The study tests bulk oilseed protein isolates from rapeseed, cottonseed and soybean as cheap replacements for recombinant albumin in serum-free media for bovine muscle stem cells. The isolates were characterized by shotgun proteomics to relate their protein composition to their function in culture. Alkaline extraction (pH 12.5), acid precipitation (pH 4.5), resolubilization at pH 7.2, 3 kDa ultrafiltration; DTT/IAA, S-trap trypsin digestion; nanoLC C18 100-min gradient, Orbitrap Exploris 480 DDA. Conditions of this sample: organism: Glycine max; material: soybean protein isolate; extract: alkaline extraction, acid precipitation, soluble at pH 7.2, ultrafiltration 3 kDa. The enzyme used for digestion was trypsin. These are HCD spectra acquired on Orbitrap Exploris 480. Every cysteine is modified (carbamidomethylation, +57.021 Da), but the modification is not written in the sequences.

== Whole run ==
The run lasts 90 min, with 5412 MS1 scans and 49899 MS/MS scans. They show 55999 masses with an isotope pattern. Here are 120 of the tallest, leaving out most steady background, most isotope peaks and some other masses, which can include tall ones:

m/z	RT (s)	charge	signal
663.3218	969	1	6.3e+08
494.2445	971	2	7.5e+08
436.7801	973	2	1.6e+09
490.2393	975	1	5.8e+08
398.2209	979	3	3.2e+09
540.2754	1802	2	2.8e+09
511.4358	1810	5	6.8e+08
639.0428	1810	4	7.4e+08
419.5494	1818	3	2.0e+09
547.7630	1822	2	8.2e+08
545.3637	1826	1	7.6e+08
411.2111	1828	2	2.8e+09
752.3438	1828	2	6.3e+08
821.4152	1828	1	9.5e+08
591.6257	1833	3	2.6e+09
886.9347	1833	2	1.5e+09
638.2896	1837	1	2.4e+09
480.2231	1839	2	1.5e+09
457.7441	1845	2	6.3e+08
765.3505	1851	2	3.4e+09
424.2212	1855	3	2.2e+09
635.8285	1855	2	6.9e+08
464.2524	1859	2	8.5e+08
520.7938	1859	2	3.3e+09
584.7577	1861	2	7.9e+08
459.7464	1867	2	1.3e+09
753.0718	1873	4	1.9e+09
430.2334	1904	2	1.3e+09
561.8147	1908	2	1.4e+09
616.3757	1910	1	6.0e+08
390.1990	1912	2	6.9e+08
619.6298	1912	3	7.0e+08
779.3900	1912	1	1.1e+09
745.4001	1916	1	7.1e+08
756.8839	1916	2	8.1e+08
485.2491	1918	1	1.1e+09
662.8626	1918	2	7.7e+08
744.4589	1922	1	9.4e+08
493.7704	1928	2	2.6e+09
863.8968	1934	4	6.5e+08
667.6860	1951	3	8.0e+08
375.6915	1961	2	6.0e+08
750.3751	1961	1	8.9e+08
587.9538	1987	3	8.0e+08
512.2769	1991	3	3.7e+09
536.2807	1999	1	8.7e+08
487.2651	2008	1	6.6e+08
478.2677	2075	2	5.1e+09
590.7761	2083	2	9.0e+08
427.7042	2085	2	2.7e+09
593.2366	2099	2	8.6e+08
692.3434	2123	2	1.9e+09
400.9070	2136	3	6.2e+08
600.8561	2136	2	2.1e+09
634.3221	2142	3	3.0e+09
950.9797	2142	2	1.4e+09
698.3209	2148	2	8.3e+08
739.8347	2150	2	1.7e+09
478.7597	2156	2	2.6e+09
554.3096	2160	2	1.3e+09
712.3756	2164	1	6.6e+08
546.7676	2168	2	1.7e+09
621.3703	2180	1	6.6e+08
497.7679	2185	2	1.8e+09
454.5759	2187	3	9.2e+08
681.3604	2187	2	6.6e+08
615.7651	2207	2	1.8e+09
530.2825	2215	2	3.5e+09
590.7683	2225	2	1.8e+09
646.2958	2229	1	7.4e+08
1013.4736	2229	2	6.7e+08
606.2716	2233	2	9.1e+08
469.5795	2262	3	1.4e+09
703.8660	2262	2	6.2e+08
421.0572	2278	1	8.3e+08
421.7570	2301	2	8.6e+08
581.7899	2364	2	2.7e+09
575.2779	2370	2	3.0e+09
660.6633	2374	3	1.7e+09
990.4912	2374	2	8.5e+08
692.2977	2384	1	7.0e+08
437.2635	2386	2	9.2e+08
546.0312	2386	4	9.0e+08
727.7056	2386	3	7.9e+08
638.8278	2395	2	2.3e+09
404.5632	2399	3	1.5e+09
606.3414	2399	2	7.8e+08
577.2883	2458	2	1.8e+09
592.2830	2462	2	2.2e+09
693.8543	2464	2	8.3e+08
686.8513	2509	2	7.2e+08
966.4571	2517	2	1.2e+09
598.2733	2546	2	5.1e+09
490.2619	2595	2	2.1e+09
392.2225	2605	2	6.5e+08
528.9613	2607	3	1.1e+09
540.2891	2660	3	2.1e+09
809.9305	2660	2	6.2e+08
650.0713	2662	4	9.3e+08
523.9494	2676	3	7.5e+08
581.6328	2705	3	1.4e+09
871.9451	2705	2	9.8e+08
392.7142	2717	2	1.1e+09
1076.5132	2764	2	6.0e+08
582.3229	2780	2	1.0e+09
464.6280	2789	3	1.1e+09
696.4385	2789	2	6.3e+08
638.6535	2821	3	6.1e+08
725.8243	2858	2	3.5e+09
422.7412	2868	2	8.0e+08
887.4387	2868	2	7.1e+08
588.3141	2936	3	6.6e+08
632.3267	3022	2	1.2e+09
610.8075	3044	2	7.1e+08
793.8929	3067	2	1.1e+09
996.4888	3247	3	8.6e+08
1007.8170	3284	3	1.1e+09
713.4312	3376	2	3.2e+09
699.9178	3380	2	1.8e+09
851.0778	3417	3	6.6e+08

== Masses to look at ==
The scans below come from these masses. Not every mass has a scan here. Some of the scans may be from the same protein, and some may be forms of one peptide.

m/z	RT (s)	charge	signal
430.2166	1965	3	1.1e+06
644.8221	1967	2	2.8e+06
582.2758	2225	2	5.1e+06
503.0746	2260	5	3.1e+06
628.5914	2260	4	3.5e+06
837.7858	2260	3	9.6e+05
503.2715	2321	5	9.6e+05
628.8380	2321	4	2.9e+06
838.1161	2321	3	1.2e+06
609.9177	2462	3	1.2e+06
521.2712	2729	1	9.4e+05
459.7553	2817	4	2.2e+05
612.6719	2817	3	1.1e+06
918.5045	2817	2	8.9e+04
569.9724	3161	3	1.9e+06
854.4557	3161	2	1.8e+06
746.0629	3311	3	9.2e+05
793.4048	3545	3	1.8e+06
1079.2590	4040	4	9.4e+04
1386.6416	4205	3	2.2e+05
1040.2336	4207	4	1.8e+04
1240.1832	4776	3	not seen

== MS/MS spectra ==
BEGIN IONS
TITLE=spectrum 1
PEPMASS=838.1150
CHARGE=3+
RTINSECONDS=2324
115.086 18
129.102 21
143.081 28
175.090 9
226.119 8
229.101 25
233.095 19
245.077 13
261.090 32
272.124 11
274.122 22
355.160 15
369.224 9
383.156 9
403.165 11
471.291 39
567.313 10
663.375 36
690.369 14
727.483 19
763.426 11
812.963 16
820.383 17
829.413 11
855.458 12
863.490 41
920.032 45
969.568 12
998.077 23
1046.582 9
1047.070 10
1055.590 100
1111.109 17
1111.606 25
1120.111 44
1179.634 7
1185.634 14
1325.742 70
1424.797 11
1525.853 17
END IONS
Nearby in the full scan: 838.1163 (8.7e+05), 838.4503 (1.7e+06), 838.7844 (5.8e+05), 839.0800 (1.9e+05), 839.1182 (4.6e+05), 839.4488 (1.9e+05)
Candidates:
#1 AAMEN[+0.9840]GVLTVTVPKEEDKKPQVK, probability 0.99
Matched peaks:
  471.291 y4
  727.483 y6 +KK
  1325.742 y11
  663.375 y11^2
  1424.797 y12 +V
  1525.853 y13 +T
  763.426 y13^2
  812.963 y14^2 +V
  863.490 y15^2 +T
  920.032 y16^2 +L
  969.568 y17^2 +V
  998.077 y18^2 +G
  1055.590 y19^2 +N[+0.9840]
  1120.111 y20^2 +E
  1185.634 y21^2 +M
  143.081 b2 +AA
  274.122 b3 +M
  403.165 b4 +E
  129.102 y1-H2O
  1046.582 y19-H2O^2
  1047.070 y19-NH3^2
  1111.109 y20-H2O^2
  1111.606 y20-NH3^2
  115.086 a2
  226.119 internal PQ
  233.095 internal ME-CO
  245.077 internal EN[+0.9840]
  261.090 internal ME
  272.124 internal N[+0.9840]GV

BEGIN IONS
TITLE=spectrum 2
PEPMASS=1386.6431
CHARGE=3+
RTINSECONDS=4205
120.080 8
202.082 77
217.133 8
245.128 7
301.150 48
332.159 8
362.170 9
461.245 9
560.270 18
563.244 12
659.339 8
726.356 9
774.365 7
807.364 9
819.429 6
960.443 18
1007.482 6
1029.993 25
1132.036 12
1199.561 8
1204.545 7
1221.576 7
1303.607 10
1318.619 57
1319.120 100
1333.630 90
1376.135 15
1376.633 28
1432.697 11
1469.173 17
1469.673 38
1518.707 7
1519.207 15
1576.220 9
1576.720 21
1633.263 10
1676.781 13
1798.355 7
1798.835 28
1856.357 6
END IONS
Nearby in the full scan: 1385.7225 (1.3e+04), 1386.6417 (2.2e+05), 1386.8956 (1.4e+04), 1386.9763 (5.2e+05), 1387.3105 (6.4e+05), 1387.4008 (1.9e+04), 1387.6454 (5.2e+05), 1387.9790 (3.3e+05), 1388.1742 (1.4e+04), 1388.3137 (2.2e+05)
Candidates:
#1 SNVFDPFSLDVWDPFEGFPFSTGHVPSSGGESSAIANTR, probability 0.90
Matched peaks:
  461.245 y4
  819.429 y8
  1333.630 y14
  1432.697 y15 +V
  1029.993 y21^2
  1132.036 y23^2 +GF
  1318.619 y26^2 +PFE
  1376.135 y27^2 +D
  1469.173 y28^2 +W
  1518.707 y29^2 +V
  1576.220 y30^2 +D
  202.082 b2 +SN
  301.150 b3 +V
  563.244 b5 +FD
  807.364 b7 +PF
  1007.482 b9 +SL
  1221.576 b11 +DV
  1204.545 b11-NH3
  217.133 internal PF-CO
  245.128 internal PF
  332.159 internal PFS
  362.170 internal VFD
  560.270 internal PFSLD
  659.339 internal PFSLDV
  120.080 imm. F
  1319.120 y26^2 iso1
  1376.633 y27^2 iso1
  1469.673 y28^2 iso1
  1519.207 y29^2 iso1
  1576.720 y30^2 iso1

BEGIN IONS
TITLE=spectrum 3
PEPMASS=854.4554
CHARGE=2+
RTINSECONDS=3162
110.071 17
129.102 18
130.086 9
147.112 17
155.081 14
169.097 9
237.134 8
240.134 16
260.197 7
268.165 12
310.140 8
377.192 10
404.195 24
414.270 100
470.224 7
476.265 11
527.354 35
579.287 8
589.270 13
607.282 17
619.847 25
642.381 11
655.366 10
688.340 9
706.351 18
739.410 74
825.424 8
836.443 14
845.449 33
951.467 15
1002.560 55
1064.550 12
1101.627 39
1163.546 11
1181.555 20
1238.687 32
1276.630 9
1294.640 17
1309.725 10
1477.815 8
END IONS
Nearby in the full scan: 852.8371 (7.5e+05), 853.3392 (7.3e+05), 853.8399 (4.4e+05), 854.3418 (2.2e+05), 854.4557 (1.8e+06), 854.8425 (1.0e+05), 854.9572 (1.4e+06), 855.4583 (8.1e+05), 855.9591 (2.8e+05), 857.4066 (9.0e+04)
Candidates:
#1 ETPAAHVFNVDLPGLK, probability 0.99
Matched peaks:
  147.112 y1 +K
  260.197 y2 +L
  414.270 y4 +PG
  527.354 y5 +L
  642.381 y6 +D
  1002.560 y9 +FNV
  1101.627 y10 +V
  1238.687 y11 +H
  619.847 y11^2
  1309.725 y12 +A
  655.366 y12^2
  1477.815 y14 +PA
  739.410 y14^2
  470.224 b5
  607.282 b6 +H
  706.351 b7 +V
  1181.555 b11
  1294.640 b12 +L
  129.102 y1-H2O
  130.086 y1-NH3
  310.140 b3-H2O
  589.270 b6-H2O
  688.340 b7-H2O
  1163.546 b11-H2O
  1276.630 b12-H2O
  579.287 a6
  845.449 precursor-H2O^2
  155.081 internal PG
  169.097 internal PA
  237.134 internal HV
  240.134 internal PAA
  268.165 internal LPG
  377.192 internal PAAH
  110.071 imm. H

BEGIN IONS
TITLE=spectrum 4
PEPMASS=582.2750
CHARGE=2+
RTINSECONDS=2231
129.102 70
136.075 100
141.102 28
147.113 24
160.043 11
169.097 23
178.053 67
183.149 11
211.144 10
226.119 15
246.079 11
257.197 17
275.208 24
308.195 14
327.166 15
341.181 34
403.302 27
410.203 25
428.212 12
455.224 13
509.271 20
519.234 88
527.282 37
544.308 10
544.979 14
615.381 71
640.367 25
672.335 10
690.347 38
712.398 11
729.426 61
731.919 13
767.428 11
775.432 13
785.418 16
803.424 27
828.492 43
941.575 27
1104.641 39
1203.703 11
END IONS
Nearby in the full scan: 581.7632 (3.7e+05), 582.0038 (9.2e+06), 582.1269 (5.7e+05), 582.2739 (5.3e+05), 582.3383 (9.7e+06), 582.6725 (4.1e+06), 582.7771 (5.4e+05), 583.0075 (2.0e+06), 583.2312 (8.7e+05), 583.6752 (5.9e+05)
Candidates: no confident match
A peptide near this m/z would explain some peaks: IPAGTTVYLVNPDKKK/3 at m/z 582.00, with y1 147.113, b2 211.144, y2 275.208, y3 403.302, y5 615.381, b7 640.367, y6 729.426, y7 828.492, y8 941.575, y9 1104.641, y10 1203.703

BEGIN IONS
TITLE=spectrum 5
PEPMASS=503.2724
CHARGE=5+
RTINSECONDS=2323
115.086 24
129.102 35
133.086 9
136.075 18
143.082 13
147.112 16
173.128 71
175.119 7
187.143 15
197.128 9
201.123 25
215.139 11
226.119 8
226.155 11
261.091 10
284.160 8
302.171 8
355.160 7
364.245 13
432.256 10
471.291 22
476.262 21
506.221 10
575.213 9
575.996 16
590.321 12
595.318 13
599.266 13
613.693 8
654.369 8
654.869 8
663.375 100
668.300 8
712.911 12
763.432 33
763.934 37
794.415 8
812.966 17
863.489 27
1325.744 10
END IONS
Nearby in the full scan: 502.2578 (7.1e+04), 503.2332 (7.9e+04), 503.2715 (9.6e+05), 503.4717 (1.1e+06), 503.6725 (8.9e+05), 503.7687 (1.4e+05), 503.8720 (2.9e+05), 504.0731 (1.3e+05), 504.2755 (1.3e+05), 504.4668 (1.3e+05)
The same neutral mass as scan 1, at another charge and at about the same time. Recurring here: that scan's b2, y4, y11, y11^2, y13^2, y14^2 and y15^2.
Candidates:
#1 AAMEN[+0.9840]GVLTVTVPKEEDKKPQVK, probability 0.90
Matched peaks:
  147.112 y1 +K
  471.291 y4 +PQV
  364.245 y6^2 +KK
  1325.744 y11
  663.375 y11^2
  712.911 y12^2 +V
  763.432 y13^2 +T
  812.966 y14^2 +V
  863.489 y15^2 +T
  575.996 y15^3
  613.693 y16^3 +L
  143.082 b2 +AA
  575.213 b6
  129.102 y1-H2O
  654.369 y11-H2O^2
  115.086 a2
  173.128 internal TV-CO
  187.143 internal LT-CO
  197.128 internal VP
  201.123 internal TV
  215.139 internal LT
  226.119 internal PQ
  226.155 internal PK
  261.091 internal ME
  284.160 internal TVT-H2O
  302.171 internal TVT
  599.266 internal PKEED
  654.869 y11-H2O^2 iso1
  763.934 y13^2 iso1

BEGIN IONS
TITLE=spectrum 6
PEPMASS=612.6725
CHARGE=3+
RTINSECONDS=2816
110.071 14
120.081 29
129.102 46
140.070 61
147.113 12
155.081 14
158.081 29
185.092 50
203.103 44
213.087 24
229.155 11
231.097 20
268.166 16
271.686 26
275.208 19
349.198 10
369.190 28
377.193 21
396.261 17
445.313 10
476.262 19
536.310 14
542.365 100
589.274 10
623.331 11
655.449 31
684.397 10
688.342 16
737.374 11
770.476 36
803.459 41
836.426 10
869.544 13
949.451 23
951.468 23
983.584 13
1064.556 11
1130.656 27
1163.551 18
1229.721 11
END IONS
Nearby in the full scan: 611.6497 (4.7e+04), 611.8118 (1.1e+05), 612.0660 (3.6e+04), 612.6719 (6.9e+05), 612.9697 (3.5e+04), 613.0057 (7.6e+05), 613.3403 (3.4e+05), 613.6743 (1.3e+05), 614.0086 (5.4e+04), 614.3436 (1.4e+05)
Compared with scan 3, this peptide measures about 128.10 Da heavier. The peaks in common include that scan's y1. Shifted by that mass: that scan's y4 to 542.365 (y5 here), y5 to 655.449 (y6 here), y6 to 770.476 (y7 here), y9 to 1130.656 (y10 here), y10 to 1229.721 (y11 here).
Candidates:
#1 ETPAAHVFNVDLPGLKK, probability 0.99
Matched peaks:
  147.113 y1 +K
  275.208 y2 +K
  445.313 y4 +GL
  542.365 y5 +P
  271.686 y5^2
  655.449 y6 +L
  770.476 y7 +D
  869.544 y8 +V
  983.584 y9 +N
  1130.656 y10 +F
  1229.721 y11 +V
  803.459 y15^2
  231.097 b2 +ET
  129.102 y1-H2O
  213.087 b2-H2O
  589.274 b6-H2O
  688.342 b7-H2O
  949.451 b9-H2O
  1163.551 b11-H2O
  203.103 a2
  155.081 internal PG
  268.166 internal LPG
  377.193 internal PAAH
  396.261 internal PGLK
  476.262 internal PAAHV
  623.331 internal PAAHVF
  110.071 imm. H
  120.081 imm. F

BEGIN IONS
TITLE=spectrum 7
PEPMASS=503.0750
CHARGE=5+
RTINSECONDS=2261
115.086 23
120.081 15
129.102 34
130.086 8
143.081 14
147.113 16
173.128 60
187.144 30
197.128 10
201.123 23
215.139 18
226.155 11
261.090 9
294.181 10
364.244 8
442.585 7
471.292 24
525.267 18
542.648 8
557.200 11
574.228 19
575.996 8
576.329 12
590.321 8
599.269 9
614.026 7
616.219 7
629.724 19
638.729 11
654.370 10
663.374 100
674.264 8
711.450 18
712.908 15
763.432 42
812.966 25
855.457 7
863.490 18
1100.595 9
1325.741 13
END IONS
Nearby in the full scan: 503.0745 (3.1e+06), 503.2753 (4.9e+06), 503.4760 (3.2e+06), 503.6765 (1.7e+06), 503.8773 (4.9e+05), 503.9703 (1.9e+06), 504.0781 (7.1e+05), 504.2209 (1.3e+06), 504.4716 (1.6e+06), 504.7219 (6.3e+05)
Against scan 1, this peptide measures about 0.98 Da lighter. Recurring here: scan 1's b2, y4, y11, y11^2, y13^2, y14^2 and y15^2.
Candidates:
#1 AAMENGVLTVTVPKEEDKKPQVK, probability 0.99
Matched peaks:
  147.113 y1 +K
  471.292 y4 +PQV
  364.244 y6^2 +KK
  1100.595 y9 +EED
  1325.741 y11 +PK
  663.374 y11^2
  442.585 y11^3
  712.908 y12^2 +V
  763.432 y13^2 +T
  812.966 y14^2 +V
  863.490 y15^2 +T
  575.996 y15^3
  143.081 b2 +AA
  574.228 b6
  129.102 y1-H2O
  130.086 y1-NH3
  654.370 y11-H2O^2
  557.200 b6-NH3
  115.086 a2
  173.128 internal TV-CO
  187.144 internal LT-CO
  197.128 internal VP
  201.123 internal TV
  215.139 internal LT
  226.155 internal PK
  261.090 internal ME
  599.269 internal PKEED
  576.329 y15^3 iso1

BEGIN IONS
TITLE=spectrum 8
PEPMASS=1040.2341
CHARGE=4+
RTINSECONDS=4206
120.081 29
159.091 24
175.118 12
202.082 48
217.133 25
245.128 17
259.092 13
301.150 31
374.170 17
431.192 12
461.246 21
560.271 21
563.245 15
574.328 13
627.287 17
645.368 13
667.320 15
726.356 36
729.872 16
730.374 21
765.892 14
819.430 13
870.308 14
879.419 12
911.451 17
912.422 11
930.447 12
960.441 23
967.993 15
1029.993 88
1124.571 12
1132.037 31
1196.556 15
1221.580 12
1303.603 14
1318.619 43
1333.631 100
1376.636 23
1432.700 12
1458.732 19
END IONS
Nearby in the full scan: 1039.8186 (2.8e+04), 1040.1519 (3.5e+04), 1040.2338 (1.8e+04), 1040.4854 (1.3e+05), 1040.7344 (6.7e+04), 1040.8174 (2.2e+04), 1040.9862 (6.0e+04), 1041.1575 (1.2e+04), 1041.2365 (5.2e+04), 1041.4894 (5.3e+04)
Same neutral mass as scan 2, at another charge and at about the same time. Shared peaks include scan 2's b11, y4, y8, y14, y15, y21^2, y23^2 and y26^2.
Candidates:
#1 SNVFDPFSLDVWDPFEGFPFSTGHVPSSGGESSAIANTR, probability 0.90
Matched peaks:
  175.118 y1 +R
  461.246 y4 +ANT
  574.328 y5 +I
  645.368 y6 +A
  819.430 y8 +SS
  1333.631 y14
  667.320 y14^2
  1432.700 y15 +V
  1029.993 y21^2
  1132.037 y23^2 +GF
  1196.556 y24^2 +E
  1318.619 y26^2 +PF
  879.419 y26^3
  202.082 b2 +SN
  301.150 b3 +V
  563.245 b5 +FD
  1221.580 b11
  431.192 b4-NH3
  217.133 internal PF-CO
  245.128 internal PF
  374.170 internal PFE
  560.271 internal PFSLD
  627.287 internal PFSTGH
  120.081 imm. F
  159.091 imm. W

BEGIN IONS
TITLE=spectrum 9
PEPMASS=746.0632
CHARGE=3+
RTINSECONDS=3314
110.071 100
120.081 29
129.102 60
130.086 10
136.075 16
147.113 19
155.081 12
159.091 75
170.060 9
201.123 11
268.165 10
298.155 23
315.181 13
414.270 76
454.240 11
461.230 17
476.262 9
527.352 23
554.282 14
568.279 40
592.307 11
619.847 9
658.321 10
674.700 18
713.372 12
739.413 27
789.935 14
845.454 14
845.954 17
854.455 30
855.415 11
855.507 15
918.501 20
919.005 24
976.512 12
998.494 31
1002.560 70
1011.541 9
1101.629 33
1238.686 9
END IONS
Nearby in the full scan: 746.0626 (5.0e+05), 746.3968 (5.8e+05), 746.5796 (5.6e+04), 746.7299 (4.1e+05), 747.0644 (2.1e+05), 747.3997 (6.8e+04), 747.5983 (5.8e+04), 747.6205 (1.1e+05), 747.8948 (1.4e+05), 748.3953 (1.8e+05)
Relative to scan 3, this peptide measures about 528.27 Da heavier. Recurring here: that scan's y1, y4, y5, y9, y10, y11, y11^2 and y14^2. Moved by the same mass: that scan's b5 to 998.494 (b9 here).
Candidates:
#1 VDWKETPAAHVFNVDLPGLK, probability 0.99
Matched peaks:
  147.113 y1 +K
  414.270 y4 +PGL
  527.352 y5 +L
  1002.560 y9
  1101.629 y10 +V
  1238.686 y11 +H
  619.847 y11^2
  739.413 y14^2 +PAA
  789.935 y15^2 +T
  854.455 y16^2 +E
  918.501 y17^2 +K
  1011.541 y18^2 +W
  674.700 y18^3
  658.321 b5
  998.494 b9
  568.279 b10^2 +H
  855.415 b15^2
  129.102 y1-H2O
  130.086 y1-NH3
  845.454 y16-H2O^2
  155.081 internal PG
  268.165 internal LPG
  315.181 internal WK
  476.262 internal PAAHV
  110.071 imm. H
  120.081 imm. F
  159.091 imm. W
  845.954 y16-H2O^2 iso1
  919.005 y17^2 iso1

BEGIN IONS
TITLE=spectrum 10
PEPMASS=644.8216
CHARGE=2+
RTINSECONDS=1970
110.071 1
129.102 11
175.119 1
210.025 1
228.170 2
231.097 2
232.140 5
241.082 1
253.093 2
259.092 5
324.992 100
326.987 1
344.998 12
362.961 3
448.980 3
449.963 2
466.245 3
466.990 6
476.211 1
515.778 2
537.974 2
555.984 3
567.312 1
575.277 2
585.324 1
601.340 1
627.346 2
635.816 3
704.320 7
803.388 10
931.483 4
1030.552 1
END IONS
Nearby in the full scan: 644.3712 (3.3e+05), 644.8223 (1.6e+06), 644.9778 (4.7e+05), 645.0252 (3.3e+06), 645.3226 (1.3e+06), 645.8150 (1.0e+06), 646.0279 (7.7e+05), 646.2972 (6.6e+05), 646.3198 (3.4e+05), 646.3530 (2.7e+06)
Candidates:
#1 EEVKVEVEDGR, probability 0.99
Matched peaks:
  175.119 y1 +R
  232.140 y2 +G
  476.211 y4 +ED
  575.277 y5 +V
  704.320 y6 +E
  803.388 y7 +V
  931.483 y8 +K
  466.245 y8^2
  1030.552 y9 +V
  515.778 y9^2
  259.092 b2 +EE
  585.324 b5 +VKV
  241.082 b2-H2O
  567.312 b5-H2O
  231.097 a2
  635.816 precursor-H2O^2

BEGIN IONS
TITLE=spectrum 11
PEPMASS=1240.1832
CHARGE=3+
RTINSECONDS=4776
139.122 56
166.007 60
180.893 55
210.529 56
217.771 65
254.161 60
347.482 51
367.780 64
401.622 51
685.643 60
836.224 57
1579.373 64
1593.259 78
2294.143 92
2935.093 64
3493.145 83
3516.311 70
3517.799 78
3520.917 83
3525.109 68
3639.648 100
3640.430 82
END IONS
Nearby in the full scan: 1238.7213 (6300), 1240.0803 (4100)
Candidates: unassigned

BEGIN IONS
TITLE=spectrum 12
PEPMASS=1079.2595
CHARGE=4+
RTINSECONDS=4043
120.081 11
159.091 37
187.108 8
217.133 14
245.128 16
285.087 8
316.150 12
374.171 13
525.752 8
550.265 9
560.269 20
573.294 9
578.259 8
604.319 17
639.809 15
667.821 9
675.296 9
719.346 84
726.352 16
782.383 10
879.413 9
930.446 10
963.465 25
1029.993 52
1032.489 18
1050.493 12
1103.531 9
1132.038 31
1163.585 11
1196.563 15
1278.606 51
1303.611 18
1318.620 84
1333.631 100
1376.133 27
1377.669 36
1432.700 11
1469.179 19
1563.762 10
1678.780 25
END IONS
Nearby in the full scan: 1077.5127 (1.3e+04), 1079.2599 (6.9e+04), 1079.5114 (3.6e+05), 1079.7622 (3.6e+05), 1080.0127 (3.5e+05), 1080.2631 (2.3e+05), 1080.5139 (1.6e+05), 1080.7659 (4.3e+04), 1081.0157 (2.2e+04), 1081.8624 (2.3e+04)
Against scan 2, the neutral mass is about 156.10 Da heavier. The peaks in common include scan 2's y14, y15, y21^2, y23^2, y26^2, y27^2 and y28^2. Shifted by that mass: scan 2's b5 to 719.346 (b6 here), b7 to 963.465 (b8 here), b9 to 1163.585 (b10 here), b11 to 1377.669 (b12 here).
Candidates:
#1 RSNVFDPFSLDVWDPFEGFPFSTGHVPSSGGESSAIANTR, probability 0.90
Matched peaks:
  1333.631 y14
  1432.700 y15 +V
  1029.993 y21^2
  1103.531 y22^2 +F
  1132.038 y23^2 +G
  1196.563 y24^2 +E
  1318.620 y26^2 +PF
  879.413 y26^3
  1376.133 y27^2 +D
  1469.179 y28^2 +W
  604.319 b5
  719.346 b6 +D
  963.465 b8 +PF
  1050.493 b9 +S
  525.752 b9^2
  1163.585 b10 +L
  1278.606 b11 +D
  639.809 b11^2
  1377.669 b12 +V
  1563.762 b13 +W
  782.383 b13^2
  1678.780 b14 +D
  1032.489 b9-H2O
  573.294 b10-H2O^2
  217.133 internal PF-CO
  245.128 internal PF
  316.150 internal SLD
  374.171 internal PFE
  560.269 internal PFSLD
  578.259 internal PFEGF
  120.081 imm. F
  159.091 imm. W

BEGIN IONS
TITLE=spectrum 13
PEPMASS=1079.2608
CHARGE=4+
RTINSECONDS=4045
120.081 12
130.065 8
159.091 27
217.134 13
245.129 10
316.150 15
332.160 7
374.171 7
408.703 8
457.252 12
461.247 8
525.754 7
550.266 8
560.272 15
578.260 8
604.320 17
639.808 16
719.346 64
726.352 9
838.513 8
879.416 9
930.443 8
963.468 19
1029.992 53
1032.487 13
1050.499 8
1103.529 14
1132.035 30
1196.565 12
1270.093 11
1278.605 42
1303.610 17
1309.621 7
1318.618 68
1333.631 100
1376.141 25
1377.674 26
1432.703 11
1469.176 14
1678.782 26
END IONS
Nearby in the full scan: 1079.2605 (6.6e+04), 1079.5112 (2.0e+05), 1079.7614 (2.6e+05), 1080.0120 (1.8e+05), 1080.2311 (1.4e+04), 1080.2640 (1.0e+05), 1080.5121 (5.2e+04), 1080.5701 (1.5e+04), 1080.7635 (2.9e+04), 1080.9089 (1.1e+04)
Same precursor as scan 12 and at about the same time. The peaks in common include that scan's y21^2, y22^2, y23^2, y24^2, y26^2, y26^3, y27^2 and y28^2.
Candidates:
#1 RSNVFDPFSLDVWDPFEGFPFSTGHVPSSGGESSAIANTR, probability 0.90
Matched peaks:
  461.247 y4
  1333.631 y14
  1432.703 y15 +V
  1029.992 y21^2
  1103.529 y22^2 +F
  1132.035 y23^2 +G
  1196.565 y24^2 +E
  1270.093 y25^2 +F
  1318.618 y26^2 +P
  879.416 y26^3
  1376.141 y27^2 +D
  1469.176 y28^2 +W
  457.252 b4
  604.320 b5 +F
  719.346 b6 +D
  408.703 b7^2 +P
  963.468 b8 +F
  1050.499 b9 +S
  525.754 b9^2
  1278.605 b11 +LD
  639.808 b11^2
  1377.674 b12 +V
  1678.782 b14 +WD
  1309.621 y26-H2O^2
  1032.487 b9-H2O
  217.134 internal PF-CO
  245.129 internal PF
  316.150 internal SLD
  332.160 internal PFS
  374.171 internal PFE
  560.272 internal PFSLD
  578.260 internal PFEGF
  120.081 imm. F
  159.091 imm. W

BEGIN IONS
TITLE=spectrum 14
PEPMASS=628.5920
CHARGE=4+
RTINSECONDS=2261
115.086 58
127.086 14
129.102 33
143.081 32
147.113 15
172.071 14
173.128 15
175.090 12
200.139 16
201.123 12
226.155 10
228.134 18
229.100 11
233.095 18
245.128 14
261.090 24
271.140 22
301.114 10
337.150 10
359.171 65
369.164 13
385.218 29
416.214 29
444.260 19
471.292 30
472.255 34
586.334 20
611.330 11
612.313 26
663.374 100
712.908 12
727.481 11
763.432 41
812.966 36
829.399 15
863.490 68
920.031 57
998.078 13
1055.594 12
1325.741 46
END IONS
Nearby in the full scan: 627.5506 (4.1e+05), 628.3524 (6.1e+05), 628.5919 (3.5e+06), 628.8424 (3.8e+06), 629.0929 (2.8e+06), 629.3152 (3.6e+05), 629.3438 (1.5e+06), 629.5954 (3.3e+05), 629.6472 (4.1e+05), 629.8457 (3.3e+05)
Same neutral mass as scan 7, in a different charge state and at about the same time. Shared peaks include that scan's y1, y4, y11, y11^2, y12^2, y13^2, y14^2 and y15^2.
Candidates:
#1 AAMENGVLTVTVPKEEDKKPQVK, probability 0.99
Matched peaks:
  147.113 y1 +K
  471.292 y4 +PQV
  727.481 y6 +KK
  1325.741 y11
  663.374 y11^2
  712.908 y12^2 +V
  763.432 y13^2 +T
  812.966 y14^2 +V
  863.490 y15^2 +T
  920.031 y16^2 +L
  998.078 y18^2 +GV
  143.081 b2 +AA
  129.102 y1-H2O
  115.086 a2
  172.071 internal NG
  173.128 internal TV-CO
  200.139 internal QV-CO
  201.123 internal TV
  226.155 internal PK
  228.134 internal QV
  233.095 internal ME-CO
  261.090 internal ME
  271.140 internal NGV
  301.114 internal ENG

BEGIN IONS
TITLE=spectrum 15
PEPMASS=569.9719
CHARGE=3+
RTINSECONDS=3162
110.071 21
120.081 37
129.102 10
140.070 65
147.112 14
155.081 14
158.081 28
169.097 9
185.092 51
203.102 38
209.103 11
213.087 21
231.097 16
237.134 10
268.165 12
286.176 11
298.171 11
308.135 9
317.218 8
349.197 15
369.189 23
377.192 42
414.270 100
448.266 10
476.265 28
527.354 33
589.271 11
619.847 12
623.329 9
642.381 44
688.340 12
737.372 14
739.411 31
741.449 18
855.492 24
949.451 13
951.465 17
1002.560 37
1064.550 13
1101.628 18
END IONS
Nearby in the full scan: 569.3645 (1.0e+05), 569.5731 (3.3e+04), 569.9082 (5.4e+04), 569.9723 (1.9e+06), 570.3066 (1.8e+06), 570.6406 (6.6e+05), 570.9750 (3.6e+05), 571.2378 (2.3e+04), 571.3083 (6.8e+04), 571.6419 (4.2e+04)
The same neutral mass as scan 3, at another charge and at about the same time. The peaks in common include scan 3's y1, y4, y5, y6, y9, y10, y11^2 and y14^2.
Candidates:
#1 ETPAAHVFNVDLPGLK, probability 0.99
Matched peaks:
  147.112 y1 +K
  317.218 y3 +GL
  414.270 y4 +P
  527.354 y5 +L
  642.381 y6 +D
  741.449 y7 +V
  855.492 y8 +N
  1002.560 y9 +F
  1101.628 y10 +V
  619.847 y11^2 +H
  739.411 y14^2 +PAA
  231.097 b2 +ET
  129.102 y1-H2O
  213.087 b2-H2O
  589.271 b6-H2O
  688.340 b7-H2O
  949.451 b9-H2O
  203.102 a2
  155.081 internal PG
  169.097 internal PA
  209.103 internal AH
  237.134 internal HV
  268.165 internal LPG
  377.192 internal PAAH
  623.329 internal PAAHVF
  110.071 imm. H
  120.081 imm. F

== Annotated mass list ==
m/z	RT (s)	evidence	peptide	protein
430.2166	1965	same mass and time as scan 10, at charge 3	EEVKVEVEDGR	SHSP domain-containing protein (C6T1V2)
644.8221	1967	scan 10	EEVKVEVEDGR	SHSP domain-containing protein (C6T1V2)
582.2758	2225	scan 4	unknown	-
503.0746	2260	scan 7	AAMENGVLTVTVPKEEDKKPQVK	SHSP domain-containing protein (C6T1V2)
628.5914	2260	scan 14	AAMENGVLTVTVPKEEDKKPQVK	SHSP domain-containing protein (C6T1V2)
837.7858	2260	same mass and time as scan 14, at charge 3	AAMENGVLTVTVPKEEDKKPQVK	SHSP domain-containing protein (C6T1V2)
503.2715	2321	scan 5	AAMEN[+0.9840]GVLTVTVPKEEDKKPQVK	SHSP domain-containing protein (C6T1V2)
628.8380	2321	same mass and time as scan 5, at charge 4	AAMEN[+0.9840]GVLTVTVPKEEDKKPQVK	SHSP domain-containing protein (C6T1V2)
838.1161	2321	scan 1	AAMEN[+0.9840]GVLTVTVPKEEDKKPQVK	SHSP domain-containing protein (C6T1V2)
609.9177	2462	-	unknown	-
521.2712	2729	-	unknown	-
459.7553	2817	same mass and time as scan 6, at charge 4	ETPAAHVFNVDLPGLKK	SHSP domain-containing protein (C6T1V2)
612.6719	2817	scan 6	ETPAAHVFNVDLPGLKK	SHSP domain-containing protein (C6T1V2)
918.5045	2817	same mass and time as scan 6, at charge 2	ETPAAHVFNVDLPGLKK	SHSP domain-containing protein (C6T1V2)
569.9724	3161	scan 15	ETPAAHVFNVDLPGLK	SHSP domain-containing protein (C6T1V2)
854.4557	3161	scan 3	ETPAAHVFNVDLPGLK	SHSP domain-containing protein (C6T1V2)
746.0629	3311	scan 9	VDWKETPAAHVFNVDLPGLK	SHSP domain-containing protein (C6T1V2)
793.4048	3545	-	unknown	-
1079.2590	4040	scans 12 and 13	RSNVFDPFSLDVWDPFEGFPFSTGHVPSSGGESSAIANTR	SHSP domain-containing protein (C6T1V2)
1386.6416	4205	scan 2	SNVFDPFSLDVWDPFEGFPFSTGHVPSSGGESSAIANTR	SHSP domain-containing protein (C6T1V2)
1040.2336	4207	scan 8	SNVFDPFSLDVWDPFEGFPFSTGHVPSSGGESSAIANTR	SHSP domain-containing protein (C6T1V2)
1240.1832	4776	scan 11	unknown	-

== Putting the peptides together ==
- Scans 1, 2, 3, 5, 6, 7, 8, 9, 10, 12, 13, 14 and 15: 7 peptides of SHSP domain-containing protein (LOC100500475, C6T1V2). These scans cover residues 12-83 and 129-151 of its 157 residues.